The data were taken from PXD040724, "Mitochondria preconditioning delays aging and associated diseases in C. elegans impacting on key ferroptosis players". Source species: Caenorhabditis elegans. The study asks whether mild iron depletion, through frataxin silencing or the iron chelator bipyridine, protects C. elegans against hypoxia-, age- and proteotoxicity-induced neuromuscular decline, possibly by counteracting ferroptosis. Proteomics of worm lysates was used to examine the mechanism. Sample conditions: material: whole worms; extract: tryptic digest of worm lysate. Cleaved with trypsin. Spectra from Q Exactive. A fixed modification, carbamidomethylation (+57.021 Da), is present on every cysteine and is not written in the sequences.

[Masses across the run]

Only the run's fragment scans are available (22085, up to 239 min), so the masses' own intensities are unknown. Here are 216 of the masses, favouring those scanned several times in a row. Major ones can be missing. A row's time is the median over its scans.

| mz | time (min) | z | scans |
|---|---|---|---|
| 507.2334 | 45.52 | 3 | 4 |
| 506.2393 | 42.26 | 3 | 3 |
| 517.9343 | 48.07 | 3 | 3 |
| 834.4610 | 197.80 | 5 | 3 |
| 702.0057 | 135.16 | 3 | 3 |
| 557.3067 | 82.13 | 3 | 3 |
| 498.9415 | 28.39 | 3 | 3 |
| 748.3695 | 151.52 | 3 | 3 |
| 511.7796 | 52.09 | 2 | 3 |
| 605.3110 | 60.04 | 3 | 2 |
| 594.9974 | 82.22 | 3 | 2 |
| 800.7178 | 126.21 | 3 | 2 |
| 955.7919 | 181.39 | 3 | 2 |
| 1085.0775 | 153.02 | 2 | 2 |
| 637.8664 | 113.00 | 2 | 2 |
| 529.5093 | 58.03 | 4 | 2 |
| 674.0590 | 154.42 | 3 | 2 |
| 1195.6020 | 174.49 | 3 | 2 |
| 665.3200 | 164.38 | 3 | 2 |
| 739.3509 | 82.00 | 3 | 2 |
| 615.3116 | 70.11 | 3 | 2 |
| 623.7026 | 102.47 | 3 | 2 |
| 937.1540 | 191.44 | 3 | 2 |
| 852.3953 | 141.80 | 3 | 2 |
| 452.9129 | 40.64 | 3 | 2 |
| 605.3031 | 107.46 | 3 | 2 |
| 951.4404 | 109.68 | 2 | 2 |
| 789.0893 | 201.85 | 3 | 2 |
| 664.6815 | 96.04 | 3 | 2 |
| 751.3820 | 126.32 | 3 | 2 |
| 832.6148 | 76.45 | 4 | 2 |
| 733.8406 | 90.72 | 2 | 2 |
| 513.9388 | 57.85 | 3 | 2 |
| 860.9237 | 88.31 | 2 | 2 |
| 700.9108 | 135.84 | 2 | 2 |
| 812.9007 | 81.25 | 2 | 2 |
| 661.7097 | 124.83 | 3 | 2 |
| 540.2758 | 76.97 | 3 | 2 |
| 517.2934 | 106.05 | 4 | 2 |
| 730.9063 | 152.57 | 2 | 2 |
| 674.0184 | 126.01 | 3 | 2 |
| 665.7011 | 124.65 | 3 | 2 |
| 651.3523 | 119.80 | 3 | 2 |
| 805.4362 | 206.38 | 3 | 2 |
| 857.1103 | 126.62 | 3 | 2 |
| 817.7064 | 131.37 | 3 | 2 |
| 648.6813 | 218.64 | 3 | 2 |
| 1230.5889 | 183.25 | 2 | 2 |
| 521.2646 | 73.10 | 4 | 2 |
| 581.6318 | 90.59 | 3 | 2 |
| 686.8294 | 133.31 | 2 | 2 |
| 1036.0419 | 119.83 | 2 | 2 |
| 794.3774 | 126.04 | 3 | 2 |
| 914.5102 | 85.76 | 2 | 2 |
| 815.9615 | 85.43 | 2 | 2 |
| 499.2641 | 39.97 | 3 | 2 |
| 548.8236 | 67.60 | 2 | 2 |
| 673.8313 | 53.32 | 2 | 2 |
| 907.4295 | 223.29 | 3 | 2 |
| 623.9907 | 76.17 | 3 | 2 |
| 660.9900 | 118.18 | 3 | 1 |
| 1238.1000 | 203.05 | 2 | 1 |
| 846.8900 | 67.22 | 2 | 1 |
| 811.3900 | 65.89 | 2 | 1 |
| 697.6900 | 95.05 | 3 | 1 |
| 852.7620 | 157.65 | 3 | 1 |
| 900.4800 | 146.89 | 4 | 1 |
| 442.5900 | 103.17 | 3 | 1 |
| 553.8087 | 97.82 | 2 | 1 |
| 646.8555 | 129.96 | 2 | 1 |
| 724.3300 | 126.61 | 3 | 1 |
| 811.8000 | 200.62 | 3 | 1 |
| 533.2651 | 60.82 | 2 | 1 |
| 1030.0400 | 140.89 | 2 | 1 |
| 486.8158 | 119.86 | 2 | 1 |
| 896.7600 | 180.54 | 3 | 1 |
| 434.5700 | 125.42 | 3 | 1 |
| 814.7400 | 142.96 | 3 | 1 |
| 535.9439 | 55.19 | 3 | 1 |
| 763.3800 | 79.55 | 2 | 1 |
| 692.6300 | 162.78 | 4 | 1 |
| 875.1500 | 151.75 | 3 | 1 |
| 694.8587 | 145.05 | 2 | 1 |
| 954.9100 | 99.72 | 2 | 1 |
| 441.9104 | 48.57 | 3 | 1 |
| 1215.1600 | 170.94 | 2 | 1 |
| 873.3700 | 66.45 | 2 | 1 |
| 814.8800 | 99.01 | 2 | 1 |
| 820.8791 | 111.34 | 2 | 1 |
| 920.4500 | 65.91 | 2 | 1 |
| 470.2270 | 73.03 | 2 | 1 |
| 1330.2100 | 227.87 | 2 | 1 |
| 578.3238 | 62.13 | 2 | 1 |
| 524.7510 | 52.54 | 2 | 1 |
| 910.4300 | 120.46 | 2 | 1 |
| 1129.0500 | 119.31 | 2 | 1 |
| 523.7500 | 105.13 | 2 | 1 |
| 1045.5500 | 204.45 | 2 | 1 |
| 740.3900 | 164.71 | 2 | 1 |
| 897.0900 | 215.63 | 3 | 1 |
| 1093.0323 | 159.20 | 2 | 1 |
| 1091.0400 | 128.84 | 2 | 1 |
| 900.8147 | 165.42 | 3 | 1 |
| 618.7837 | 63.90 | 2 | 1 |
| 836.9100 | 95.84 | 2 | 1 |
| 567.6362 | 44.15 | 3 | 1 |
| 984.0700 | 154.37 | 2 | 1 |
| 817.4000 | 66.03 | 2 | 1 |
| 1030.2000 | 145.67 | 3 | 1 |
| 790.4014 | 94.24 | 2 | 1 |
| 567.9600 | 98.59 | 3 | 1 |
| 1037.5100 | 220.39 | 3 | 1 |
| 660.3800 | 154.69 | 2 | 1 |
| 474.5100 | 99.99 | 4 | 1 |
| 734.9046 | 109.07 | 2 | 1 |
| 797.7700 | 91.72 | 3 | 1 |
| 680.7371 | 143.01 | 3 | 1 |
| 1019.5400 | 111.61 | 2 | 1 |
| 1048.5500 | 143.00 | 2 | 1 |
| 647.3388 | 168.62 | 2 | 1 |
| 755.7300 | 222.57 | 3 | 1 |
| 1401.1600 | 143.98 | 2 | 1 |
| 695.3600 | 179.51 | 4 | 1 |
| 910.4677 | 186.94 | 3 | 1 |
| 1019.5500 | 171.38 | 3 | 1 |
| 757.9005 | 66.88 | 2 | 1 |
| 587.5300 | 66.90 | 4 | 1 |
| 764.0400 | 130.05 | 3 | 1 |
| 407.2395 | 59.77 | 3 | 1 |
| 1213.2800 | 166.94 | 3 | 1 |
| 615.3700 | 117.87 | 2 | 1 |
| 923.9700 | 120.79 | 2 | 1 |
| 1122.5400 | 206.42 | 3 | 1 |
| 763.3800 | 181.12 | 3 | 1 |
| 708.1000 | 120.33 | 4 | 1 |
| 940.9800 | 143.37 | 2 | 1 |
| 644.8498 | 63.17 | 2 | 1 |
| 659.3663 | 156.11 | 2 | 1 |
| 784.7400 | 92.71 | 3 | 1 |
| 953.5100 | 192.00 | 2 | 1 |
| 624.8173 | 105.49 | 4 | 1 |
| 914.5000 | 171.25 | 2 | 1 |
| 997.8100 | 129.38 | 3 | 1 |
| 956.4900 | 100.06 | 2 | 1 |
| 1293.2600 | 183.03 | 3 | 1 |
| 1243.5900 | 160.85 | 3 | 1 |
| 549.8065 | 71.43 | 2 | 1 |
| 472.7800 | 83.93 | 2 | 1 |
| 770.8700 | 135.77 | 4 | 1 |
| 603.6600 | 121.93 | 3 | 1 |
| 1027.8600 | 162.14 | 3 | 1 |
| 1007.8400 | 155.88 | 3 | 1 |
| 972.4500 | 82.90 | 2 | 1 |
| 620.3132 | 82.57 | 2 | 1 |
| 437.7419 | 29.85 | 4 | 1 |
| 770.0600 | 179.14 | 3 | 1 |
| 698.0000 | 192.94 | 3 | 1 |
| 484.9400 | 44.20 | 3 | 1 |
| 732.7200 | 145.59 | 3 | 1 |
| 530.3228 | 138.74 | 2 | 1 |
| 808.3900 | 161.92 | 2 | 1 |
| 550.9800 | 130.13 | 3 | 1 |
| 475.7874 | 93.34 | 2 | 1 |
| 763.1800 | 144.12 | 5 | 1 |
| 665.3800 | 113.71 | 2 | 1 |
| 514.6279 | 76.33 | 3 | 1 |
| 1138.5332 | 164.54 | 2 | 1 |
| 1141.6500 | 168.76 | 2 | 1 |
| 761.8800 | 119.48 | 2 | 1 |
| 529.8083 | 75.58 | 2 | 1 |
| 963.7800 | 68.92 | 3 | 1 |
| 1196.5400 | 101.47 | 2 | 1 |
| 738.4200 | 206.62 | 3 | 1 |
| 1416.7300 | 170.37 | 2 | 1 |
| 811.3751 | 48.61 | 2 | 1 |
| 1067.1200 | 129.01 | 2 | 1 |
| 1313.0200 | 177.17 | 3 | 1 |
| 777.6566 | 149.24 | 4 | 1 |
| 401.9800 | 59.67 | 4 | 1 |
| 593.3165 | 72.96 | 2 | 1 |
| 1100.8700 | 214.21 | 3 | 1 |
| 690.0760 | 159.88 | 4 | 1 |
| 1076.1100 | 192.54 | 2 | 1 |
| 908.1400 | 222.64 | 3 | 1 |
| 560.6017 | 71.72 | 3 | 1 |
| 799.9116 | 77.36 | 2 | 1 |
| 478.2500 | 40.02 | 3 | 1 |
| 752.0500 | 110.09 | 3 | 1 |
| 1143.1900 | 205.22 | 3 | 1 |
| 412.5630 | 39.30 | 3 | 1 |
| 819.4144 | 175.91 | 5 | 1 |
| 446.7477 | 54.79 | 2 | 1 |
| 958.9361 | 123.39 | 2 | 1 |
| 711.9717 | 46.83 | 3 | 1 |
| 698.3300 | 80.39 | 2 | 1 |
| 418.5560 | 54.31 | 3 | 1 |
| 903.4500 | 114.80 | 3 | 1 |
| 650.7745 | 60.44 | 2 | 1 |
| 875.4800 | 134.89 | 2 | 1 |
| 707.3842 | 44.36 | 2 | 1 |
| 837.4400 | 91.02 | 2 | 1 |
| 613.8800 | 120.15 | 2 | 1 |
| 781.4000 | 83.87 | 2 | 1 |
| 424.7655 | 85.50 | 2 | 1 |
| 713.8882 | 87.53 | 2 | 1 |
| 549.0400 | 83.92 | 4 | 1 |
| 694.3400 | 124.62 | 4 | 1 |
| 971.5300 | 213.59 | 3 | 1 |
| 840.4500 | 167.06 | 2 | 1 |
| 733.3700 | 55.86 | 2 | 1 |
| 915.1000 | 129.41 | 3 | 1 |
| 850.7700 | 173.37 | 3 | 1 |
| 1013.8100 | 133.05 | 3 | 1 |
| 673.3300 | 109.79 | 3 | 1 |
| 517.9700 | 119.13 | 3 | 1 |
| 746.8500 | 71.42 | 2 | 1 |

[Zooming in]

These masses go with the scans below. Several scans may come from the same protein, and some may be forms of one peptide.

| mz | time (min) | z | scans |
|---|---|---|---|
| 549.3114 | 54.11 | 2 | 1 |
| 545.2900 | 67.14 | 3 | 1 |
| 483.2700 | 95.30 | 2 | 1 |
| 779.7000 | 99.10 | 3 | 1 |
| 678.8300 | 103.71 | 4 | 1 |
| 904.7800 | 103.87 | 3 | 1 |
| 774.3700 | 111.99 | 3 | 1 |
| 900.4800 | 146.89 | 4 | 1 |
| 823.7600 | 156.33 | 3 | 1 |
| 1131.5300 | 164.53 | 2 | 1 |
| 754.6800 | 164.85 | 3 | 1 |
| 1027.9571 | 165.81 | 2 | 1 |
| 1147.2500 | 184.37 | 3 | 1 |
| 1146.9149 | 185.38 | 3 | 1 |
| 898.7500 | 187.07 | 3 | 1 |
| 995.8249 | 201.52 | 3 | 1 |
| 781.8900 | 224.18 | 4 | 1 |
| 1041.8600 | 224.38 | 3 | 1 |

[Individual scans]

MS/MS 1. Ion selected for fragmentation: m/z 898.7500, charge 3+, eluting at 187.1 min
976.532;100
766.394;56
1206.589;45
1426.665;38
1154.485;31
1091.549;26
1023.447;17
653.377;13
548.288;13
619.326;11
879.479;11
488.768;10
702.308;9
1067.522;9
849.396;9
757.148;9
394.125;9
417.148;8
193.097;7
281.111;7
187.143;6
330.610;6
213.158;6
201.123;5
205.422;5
Putative peptide: KDWSANFSSMLGYDDPLFAELMR via the M+1 peak, 99%
Source protein: Probable citrate synthase, mitochondrial (cts-1, P34575)
Peak annotations:
* 548.288 = y4
* 619.326 = y5
* 766.394 = y6
* 879.479 = y7
* 976.532 = y8
* 488.768 = y8++
* 1091.549 = y9
* 1206.589 = y10
* 1426.665 = y12
* 702.308 = b6
* 849.396 = b7
* 1023.447 = b9
* 1154.485 = b10
* 394.125 = int YDD

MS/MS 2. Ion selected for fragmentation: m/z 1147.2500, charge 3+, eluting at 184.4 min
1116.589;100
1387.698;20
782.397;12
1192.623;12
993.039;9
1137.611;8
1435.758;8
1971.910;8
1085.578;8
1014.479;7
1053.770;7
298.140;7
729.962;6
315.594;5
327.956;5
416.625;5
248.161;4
Putative peptide: AKGGEEPLPEAIWWLLCTGDVPSEAQTAAITK via the M+1 peak, 60%
Source protein: Probable citrate synthase, mitochondrial (cts-1, P34575), if the peptide is right
Peak annotations:
* 248.161 = y2
* 1116.589 = y11
* 1387.698 = y14
* 782.397 = b8
* 1192.623 = b12
* 298.140 = int PEA

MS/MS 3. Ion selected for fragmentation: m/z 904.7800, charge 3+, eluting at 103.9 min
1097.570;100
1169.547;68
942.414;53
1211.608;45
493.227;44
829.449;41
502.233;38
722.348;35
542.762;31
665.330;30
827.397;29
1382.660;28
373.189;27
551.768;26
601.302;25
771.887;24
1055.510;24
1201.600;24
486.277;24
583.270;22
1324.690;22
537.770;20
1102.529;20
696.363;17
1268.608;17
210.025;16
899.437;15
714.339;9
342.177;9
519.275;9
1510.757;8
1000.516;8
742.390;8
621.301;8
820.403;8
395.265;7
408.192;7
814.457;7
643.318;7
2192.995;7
Putative peptide: SFRTEHGSTVVQNVNIDMIYGGMR via the M+1 peak, 99%
Source protein: Probable citrate synthase, mitochondrial (cts-1, P34575)
Peak annotations:
* 583.270 = y5
* 696.363 = y6
* 827.397 = y7
* 942.414 = y8
* 1055.510 = y9
* 1169.547 = y10
* 1268.608 = y11
* 1382.660 = y12
* 621.301 = b5
* 408.192 = b7++
* 502.233 = b9++
* 1102.529 = b10
* 551.768 = b10++
* 1201.600 = b11
* 601.302 = b11++
* 665.330 = b12++
* 722.348 = b13++
* 771.887 = b14++
* 493.227 = b9-H2O++
* 542.762 = b10-H2O++
* 820.403 = b15-NH3++
* 342.177 = int VQN

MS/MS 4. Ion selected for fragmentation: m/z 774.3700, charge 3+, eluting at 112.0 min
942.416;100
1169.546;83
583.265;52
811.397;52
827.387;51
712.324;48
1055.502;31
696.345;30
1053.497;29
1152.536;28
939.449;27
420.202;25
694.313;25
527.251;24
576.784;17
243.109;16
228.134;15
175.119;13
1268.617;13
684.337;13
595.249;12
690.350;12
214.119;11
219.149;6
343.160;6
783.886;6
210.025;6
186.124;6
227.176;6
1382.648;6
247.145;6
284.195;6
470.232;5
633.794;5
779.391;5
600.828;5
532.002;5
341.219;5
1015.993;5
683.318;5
Putative peptide: TEHGSTVVQNVNIDMIYGGMR, 99%
Source protein: Probable citrate synthase, mitochondrial (cts-1, P34575)
Peak annotations:
* 175.119 = y1
* 420.202 = y4
* 583.265 = y5
* 696.345 = y6
* 827.387 = y7
* 942.416 = y8
* 1055.502 = y9
* 1169.546 = y10
* 1268.617 = y11
* 1382.648 = y12
* 712.324 = b7
* 811.397 = b8
* 939.449 = b9
* 470.232 = b9++
* 1053.497 = b10
* 527.251 = b10++
* 576.784 = b11++
* 690.350 = b13++
* 683.318 = y12-NH3++
* 595.249 = b6-H2O
* 694.313 = b7-H2O
* 186.124 = int NV-CO
* 214.119 = int NV
* 228.134 = int VQ
* 243.109 = int QN
* 343.160 = int NID

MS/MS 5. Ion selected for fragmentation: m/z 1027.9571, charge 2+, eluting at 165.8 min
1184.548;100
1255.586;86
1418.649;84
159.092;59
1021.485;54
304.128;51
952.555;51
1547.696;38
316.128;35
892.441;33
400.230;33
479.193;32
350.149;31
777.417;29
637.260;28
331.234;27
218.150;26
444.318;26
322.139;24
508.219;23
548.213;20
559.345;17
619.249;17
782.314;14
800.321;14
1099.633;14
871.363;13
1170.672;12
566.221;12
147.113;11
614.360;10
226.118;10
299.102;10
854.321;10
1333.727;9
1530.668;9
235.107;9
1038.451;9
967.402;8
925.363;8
Putative peptide: ASYWEYAYEDSMDLLAK, 99%
Source protein: Probable citrate synthase, mitochondrial (cts-1, P34575)
Peak annotations:
* 147.113 = y1
* 218.150 = y2
* 331.234 = y3
* 444.318 = y4
* 559.345 = y5
* 777.417 = y7
* 892.441 = y8
* 1021.485 = y9
* 1184.548 = y10
* 1255.586 = y11
* 1418.649 = y12
* 1547.696 = y13
* 322.139 = b3
* 508.219 = b4
* 637.260 = b5
* 800.321 = b6
* 871.363 = b7
* 1530.668 = y13-NH3
* 304.128 = b3-H2O
* 619.249 = b5-H2O
* 782.314 = b6-H2O
* 235.107 = int YA
* 316.128 = int WE
* 350.149 = int YW
* 479.193 = int YWE
* 566.221 = int SYWE
* 159.092 = Imm-W

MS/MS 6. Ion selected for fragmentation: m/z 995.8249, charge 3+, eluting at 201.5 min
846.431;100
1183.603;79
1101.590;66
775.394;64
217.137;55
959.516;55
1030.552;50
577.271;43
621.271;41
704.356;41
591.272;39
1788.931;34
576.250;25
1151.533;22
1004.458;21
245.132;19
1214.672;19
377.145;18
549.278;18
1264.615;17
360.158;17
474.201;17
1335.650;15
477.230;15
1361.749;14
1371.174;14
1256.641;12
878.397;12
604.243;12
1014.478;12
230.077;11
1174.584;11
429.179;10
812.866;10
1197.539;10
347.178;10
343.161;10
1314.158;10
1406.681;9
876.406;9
Putative peptide: MLDNFPDNLHPMAQFIAAIAALNNESK, 99%
Source protein: Probable citrate synthase, mitochondrial (cts-1, P34575)
Peak annotations:
* 477.230 = y4
* 591.272 = y5
* 704.356 = y6
* 775.394 = y7
* 846.431 = y8
* 959.516 = y9
* 1030.552 = y10
* 1101.590 = y11
* 1214.672 = y12
* 1361.749 = y13
* 1788.931 = y17
* 1256.641 = y23++
* 1371.174 = y25++
* 245.132 = b2
* 360.158 = b3
* 474.201 = b4
* 621.271 = b5
* 1197.539 = b10
* 812.866 = b14++
* 1174.584 = y22-NH3++
* 604.243 = b5-NH3
* 217.137 = a2
* 230.077 = int DN
* 343.161 = int LDN
* 377.145 = int DNF
* 577.271 = int PDNLH

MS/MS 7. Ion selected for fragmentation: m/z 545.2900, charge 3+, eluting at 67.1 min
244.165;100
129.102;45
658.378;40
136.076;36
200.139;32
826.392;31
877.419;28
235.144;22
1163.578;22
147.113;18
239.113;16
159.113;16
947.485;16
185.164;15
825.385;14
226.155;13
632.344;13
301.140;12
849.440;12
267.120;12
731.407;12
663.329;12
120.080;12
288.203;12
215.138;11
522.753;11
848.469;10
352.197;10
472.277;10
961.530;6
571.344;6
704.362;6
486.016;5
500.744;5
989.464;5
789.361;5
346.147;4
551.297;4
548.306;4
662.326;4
Putative peptide: NLYRDGSAVSVIDPK, 99%
Source protein: Probable citrate synthase, mitochondrial (cts-1, P34575)
Peak annotations:
* 147.113 = y1
* 244.165 = y2
* 472.277 = y4
* 571.344 = y5
* 658.378 = y6
* 662.326 = b5
* 877.419 = b8
* 129.102 = y1-H2O
* 226.155 = y2-H2O
* 789.361 = b7-NH3
* 200.139 = a2
* 136.076 = Imm-Y

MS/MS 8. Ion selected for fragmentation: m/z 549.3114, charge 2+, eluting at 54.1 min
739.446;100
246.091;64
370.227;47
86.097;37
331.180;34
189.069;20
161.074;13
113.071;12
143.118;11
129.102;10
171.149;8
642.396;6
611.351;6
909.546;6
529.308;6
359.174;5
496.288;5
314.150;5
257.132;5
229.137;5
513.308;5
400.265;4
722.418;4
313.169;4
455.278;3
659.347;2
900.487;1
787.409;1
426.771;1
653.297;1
Putative peptide: GMGLPLERPK, 99%
Source protein: Probable citrate synthase, mitochondrial (cts-1, P34575)
Peak annotations:
* 400.265 = y3
* 529.308 = y4
* 642.396 = y5
* 739.446 = y6
* 370.227 = y6++
* 426.771 = y7++
* 909.546 = y8
* 455.278 = y8++
* 189.069 = b2
* 246.091 = b3
* 359.174 = b4
* 129.102 = y1-H2O
* 722.418 = y6-NH3
* 161.074 = a2
* 331.180 = a4
* 496.288 = int PLER
* 86.097 = Imm-L/I

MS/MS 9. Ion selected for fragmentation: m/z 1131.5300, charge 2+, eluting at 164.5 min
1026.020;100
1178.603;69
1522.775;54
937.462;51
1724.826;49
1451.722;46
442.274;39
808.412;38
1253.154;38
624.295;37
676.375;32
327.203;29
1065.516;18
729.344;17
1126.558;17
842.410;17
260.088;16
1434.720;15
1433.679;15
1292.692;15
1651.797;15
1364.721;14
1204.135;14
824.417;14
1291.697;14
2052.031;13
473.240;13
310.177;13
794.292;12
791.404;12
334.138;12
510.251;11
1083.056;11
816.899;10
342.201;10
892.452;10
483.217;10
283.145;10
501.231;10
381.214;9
Putative peptide: GEFYNEACILQEAINEAYK, 99%
Source protein: NADH dehydrogenase [ubiquinone] flavoprotein 1, mitochondrial (nuo-1, Q17880)
Peak annotations:
* 310.177 = y2
* 381.214 = y3
* 510.251 = y4
* 624.295 = y5
* 808.412 = y7
* 937.462 = y8
* 1065.516 = y9
* 1178.603 = y10
* 1291.697 = y11
* 1451.722 = y12
* 1522.775 = y13
* 1651.797 = y14
* 334.138 = b3
* 791.404 = y7-NH3
* 1434.720 = y12-NH3
* 794.292 = b7-NH3
* 1292.692 = y11 isotope

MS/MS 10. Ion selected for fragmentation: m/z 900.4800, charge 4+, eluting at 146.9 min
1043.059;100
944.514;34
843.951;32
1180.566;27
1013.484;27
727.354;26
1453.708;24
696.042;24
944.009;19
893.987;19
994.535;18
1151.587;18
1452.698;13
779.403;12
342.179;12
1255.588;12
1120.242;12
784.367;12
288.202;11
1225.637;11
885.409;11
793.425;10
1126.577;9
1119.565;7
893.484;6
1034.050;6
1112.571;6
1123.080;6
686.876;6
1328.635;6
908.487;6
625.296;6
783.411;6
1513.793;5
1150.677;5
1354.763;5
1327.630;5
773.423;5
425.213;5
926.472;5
Putative peptide: LKPPFPADIGLFGCPTTVTNVETVAVAPTICRR via the M+1 peak, 90%
Source protein: NADH dehydrogenase [ubiquinone] flavoprotein 1, mitochondrial (nuo-1, Q17880)
Peak annotations:
* 686.876 = y12++
* 793.425 = y14++
* 843.951 = y15++
* 893.484 = y16++
* 944.009 = y17++
* 994.535 = y18++
* 1043.059 = y19++
* 1123.080 = y20++
* 1151.587 = y21++
* 1119.565 = y31+++
* 1513.793 = b14
* 1034.050 = y19-H2O++
* 342.179 = int PPF
* 625.296 = int PPFPAD
* 893.987 = y16++ isotope
* 944.514 = y17++ isotope

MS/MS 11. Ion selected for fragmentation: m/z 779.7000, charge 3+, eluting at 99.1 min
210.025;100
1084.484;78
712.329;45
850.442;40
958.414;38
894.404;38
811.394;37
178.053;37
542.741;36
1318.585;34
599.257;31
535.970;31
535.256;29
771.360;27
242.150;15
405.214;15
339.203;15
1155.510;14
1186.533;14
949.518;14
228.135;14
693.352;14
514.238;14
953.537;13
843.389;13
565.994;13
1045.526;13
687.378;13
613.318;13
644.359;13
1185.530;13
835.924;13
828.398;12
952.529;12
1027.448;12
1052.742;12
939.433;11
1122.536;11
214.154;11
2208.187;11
Compared with scan 4, this peptide measures about 15.99 Da heavier. Recurring here: scan 4's b7 and b8. Moved by the same mass: scan 4's y5 to 599.257, y7 to 843.389, y8 to 958.414, y10 to 1185.530.
Putative peptide: TEHGSTVVQNVNIDMIYGGM(+15.99)R, 85%
Source protein: Probable citrate synthase, mitochondrial (cts-1, P34575)
Peak annotations:
* 599.257 = y5
* 843.389 = y7
* 958.414 = y8
* 1185.530 = y10
* 712.329 = b7
* 811.394 = b8
* 1186.533 = y10 isotope

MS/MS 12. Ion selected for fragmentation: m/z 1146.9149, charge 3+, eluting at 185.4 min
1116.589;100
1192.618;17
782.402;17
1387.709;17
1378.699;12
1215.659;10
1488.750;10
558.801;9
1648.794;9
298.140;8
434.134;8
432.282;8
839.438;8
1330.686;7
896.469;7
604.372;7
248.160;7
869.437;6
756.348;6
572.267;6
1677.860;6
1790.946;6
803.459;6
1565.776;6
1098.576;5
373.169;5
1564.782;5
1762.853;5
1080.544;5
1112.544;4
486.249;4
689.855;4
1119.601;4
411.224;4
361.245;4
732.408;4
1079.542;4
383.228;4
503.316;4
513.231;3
Putative peptide: AKGGEEPLPEAIWWLLCTGDVPSEAQTAAITK, 99%
Source protein: Probable citrate synthase, mitochondrial (cts-1, P34575)
Peak annotations:
* 248.160 = y2
* 361.245 = y3
* 432.282 = y4
* 503.316 = y5
* 604.372 = y6
* 803.459 = y8
* 1116.589 = y11
* 558.801 = y11++
* 1215.659 = y12
* 1330.686 = y13
* 1387.709 = y14
* 1488.750 = y15
* 1648.794 = y16
* 1080.544 = y30+++
* 572.267 = b6
* 782.402 = b8
* 1079.542 = b11
* 1192.618 = b12
* 1378.699 = b13
* 689.855 = b13++
* 1564.782 = b14
* 1677.860 = b15
* 839.438 = b15++
* 1790.946 = b16
* 1112.544 = b20++
* 1098.576 = y11-H2O
* 298.140 = int PEA
* 373.169 = int WW
* 411.224 = int LPEA
* 434.134 = int CTGD
* 486.249 = int IWW
* 513.231 = int PSEAQ
* 1565.776 = b14 isotope

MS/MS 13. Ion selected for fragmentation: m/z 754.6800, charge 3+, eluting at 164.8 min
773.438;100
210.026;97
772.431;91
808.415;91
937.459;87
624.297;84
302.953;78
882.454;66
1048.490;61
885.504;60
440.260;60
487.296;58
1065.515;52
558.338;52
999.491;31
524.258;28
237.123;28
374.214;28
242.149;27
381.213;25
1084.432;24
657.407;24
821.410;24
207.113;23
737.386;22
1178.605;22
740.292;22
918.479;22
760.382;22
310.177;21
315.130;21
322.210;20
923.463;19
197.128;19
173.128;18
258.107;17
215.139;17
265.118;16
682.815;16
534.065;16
Same neutral mass as scan 9, at another charge and at about the same time. Recurring here: scan 9's y2, y3, y5, y7, y8, y9 and y10.
Putative peptide: GEFYNEACILQEAINEAYK, 99%
Source protein: NADH dehydrogenase [ubiquinone] flavoprotein 1, mitochondrial (nuo-1, Q17880)
Peak annotations:
* 310.177 = y2
* 381.213 = y3
* 624.297 = y5
* 737.386 = y6
* 808.415 = y7
* 937.459 = y8
* 1065.515 = y9
* 1178.605 = y10
* 740.292 = b6
* 1084.432 = b9
* 1048.490 = y9-NH3
* 524.258 = y9-H2O++
* 315.130 = int NEA

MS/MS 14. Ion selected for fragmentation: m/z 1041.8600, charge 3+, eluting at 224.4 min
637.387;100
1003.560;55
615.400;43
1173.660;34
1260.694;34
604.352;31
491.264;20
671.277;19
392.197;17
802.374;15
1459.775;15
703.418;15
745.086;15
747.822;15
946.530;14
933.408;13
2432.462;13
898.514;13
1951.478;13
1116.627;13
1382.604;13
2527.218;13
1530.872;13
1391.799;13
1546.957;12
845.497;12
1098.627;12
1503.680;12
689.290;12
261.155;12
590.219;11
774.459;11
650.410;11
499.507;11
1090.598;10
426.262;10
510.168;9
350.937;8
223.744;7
Putative peptide: NVCDTVLMDFDALVAAQSGLGTAAVIVMNK, 99%
Source protein: NADH dehydrogenase [ubiquinone] flavoprotein 1, mitochondrial (nuo-1, Q17880)
Peak annotations:
* 261.155 = y2
* 392.197 = y3
* 491.264 = y4
* 604.352 = y5
* 703.418 = y6
* 774.459 = y7
* 845.497 = y8
* 946.530 = y9
* 1003.560 = y10
* 1116.627 = y11
* 1173.660 = y12
* 1260.694 = y13
* 1459.775 = y15
* 590.219 = b5
* 689.290 = b6
* 802.374 = b7
* 933.408 = b8
* 1098.627 = y11-H2O
* 898.514 = y19-H2O++
* 671.277 = b6-H2O

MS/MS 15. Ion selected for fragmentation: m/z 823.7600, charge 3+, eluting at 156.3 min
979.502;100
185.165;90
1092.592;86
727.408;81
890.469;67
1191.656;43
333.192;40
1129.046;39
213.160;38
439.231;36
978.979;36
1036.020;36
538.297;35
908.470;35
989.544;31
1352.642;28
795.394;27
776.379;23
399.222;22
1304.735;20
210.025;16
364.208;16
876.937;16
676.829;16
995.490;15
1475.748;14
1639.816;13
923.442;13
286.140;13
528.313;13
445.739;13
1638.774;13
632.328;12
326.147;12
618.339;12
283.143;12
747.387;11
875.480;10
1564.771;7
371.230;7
Putative peptide: IVGEIGFNYTEEQLKEWVWK via the M+1 peak, 98%
Source protein: Probable citrate synthase, mitochondrial (cts-1, P34575)
Peak annotations:
* 333.192 = y2
* 618.339 = y4
* 747.387 = y5
* 875.480 = y6
* 1475.748 = y11
* 876.937 = y13++
* 978.979 = y15++
* 213.160 = b2
* 399.222 = b4
* 1352.642 = b12
* 185.165 = a2
* 371.230 = a4
* 286.140 = int VGE

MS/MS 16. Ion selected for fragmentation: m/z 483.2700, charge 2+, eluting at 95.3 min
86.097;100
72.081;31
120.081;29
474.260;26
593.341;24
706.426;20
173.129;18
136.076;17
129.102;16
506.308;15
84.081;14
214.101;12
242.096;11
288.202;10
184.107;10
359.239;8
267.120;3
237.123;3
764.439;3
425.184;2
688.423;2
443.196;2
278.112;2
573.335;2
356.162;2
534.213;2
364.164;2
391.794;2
Putative peptide: QMLSFAIR, 90%
Source protein: Nose resistant to fluoxetine protein 6 (nrf-6, Q09225)
Peak annotations:
* 288.202 = y2
* 359.239 = y3
* 506.308 = y4
* 593.341 = y5
* 706.426 = y6
* 242.096 = b2-H2O
* 356.162 = b3-NH3
* 443.196 = b4-NH3
* 474.260 = precursor-H2O++
* 86.097 = Imm-L/I
* 120.081 = Imm-F

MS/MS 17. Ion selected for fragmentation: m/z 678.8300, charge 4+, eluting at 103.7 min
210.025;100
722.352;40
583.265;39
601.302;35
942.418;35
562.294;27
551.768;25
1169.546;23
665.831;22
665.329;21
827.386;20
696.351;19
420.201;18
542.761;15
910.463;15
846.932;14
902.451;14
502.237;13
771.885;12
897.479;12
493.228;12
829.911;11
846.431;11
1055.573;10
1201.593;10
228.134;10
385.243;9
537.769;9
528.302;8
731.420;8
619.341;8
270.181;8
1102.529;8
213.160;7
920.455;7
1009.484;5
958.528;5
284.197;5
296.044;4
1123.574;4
Putative peptide: SFRTEHGSTVVQNVNIDMIYGGMR via the M+1 peak, 90%
Source protein: Probable citrate synthase, mitochondrial (cts-1, P34575)
Peak annotations:
* 420.201 = y4
* 583.265 = y5
* 696.351 = y6
* 827.386 = y7
* 942.418 = y8
* 1169.546 = y10
* 502.237 = b9++
* 1102.529 = b10
* 551.768 = b10++
* 1201.593 = b11
* 601.302 = b11++
* 665.329 = b12++
* 722.352 = b13++
* 771.885 = b14++
* 493.228 = b9-H2O++
* 542.761 = b10-H2O++
* 228.134 = int VQ
* 665.831 = b12++ isotope

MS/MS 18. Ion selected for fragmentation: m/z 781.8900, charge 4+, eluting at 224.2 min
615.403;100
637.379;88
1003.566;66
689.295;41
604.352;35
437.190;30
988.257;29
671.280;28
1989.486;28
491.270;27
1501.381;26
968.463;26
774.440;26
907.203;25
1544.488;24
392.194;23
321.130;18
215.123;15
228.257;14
Putative peptide: NVCDTVLMDFDALVAAQSGLGTAAVIVMNK via the M+1 peak, 45%; NVCDTVLMDFDALVAAQ(+0.98)SGLGTAAVIVMNK, 10%
Either deamidation, or the instrument picked a heavier isotope.
Source protein: NADH dehydrogenase [ubiquinone] flavoprotein 1, mitochondrial (nuo-1, Q17880), if the peptide is right
Peak annotations, taking the likeliest candidate:
* 392.194 = y3
* 491.270 = y4
* 604.352 = y5
* 1003.566 = y10
* 689.295 = b6
* 671.280 = b6-H2O

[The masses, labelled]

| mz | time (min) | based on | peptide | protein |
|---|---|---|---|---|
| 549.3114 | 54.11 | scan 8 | GMGLPLERPK | cts-1 |
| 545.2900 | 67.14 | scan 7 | NLYRDGSAVSVIDPK | cts-1 |
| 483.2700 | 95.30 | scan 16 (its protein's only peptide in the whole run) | QMLSFAIR | nrf-6 (rests on one peptide) |
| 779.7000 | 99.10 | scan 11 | TEHGSTVVQNVNIDMIYGGM(+15.99)R | cts-1 |
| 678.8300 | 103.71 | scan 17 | SFRTEHGSTVVQNVNIDMIYGGMR via the M+1 peak | cts-1 |
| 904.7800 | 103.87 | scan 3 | SFRTEHGSTVVQNVNIDMIYGGMR via the M+1 peak | cts-1 |
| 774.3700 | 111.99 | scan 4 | TEHGSTVVQNVNIDMIYGGMR | cts-1 |
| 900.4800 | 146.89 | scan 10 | LKPPFPADIGLFGCPTTVTNVETVAVAPTICRR via the M+1 peak | nuo-1 |
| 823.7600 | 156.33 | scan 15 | IVGEIGFNYTEEQLKEWVWK via the M+1 peak | cts-1 |
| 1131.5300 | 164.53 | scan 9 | GEFYNEACILQEAINEAYK | nuo-1 |
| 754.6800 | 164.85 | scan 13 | GEFYNEACILQEAINEAYK | nuo-1 |
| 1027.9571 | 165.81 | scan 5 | ASYWEYAYEDSMDLLAK | cts-1 |
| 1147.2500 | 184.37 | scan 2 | AKGGEEPLPEAIWWLLCTGDVPSEAQTAAITK via the M+1 peak (uncertain) | cts-1, if the peptide is right |
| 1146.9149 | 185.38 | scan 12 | AKGGEEPLPEAIWWLLCTGDVPSEAQTAAITK | cts-1 |
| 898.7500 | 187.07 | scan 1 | KDWSANFSSMLGYDDPLFAELMR via the M+1 peak | cts-1 |
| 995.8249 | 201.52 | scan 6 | MLDNFPDNLHPMAQFIAAIAALNNESK | cts-1 |
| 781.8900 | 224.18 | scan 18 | NVCDTVLMDFDALVAAQSGLGTAAVIVMNK via the M+1 peak (only a guess) | nuo-1, if the peptide is right |
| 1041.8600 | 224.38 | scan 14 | NVCDTVLMDFDALVAAQSGLGTAAVIVMNK | nuo-1 |

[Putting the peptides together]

- Scans 1, 3, 4, 5, 6, 7, 8, 11, 12, 15 and 17: 9 peptides of Probable citrate synthase, mitochondrial (cts-1, P34575). These scans cover residues 52-75, 110-141, 156-182, 194-210, 221-258, 317-336 and 443-452 of its 468 residues. Scan 2 may belong here too.
- Scans 9, 10, 13 and 14: 3 peptides of NADH dehydrogenase [ubiquinone] flavoprotein 1, mitochondrial (nuo-1, Q17880). These scans cover residues 171-189, 236-268 and 341-370 of its 479 residues. Scan 18 may belong here too.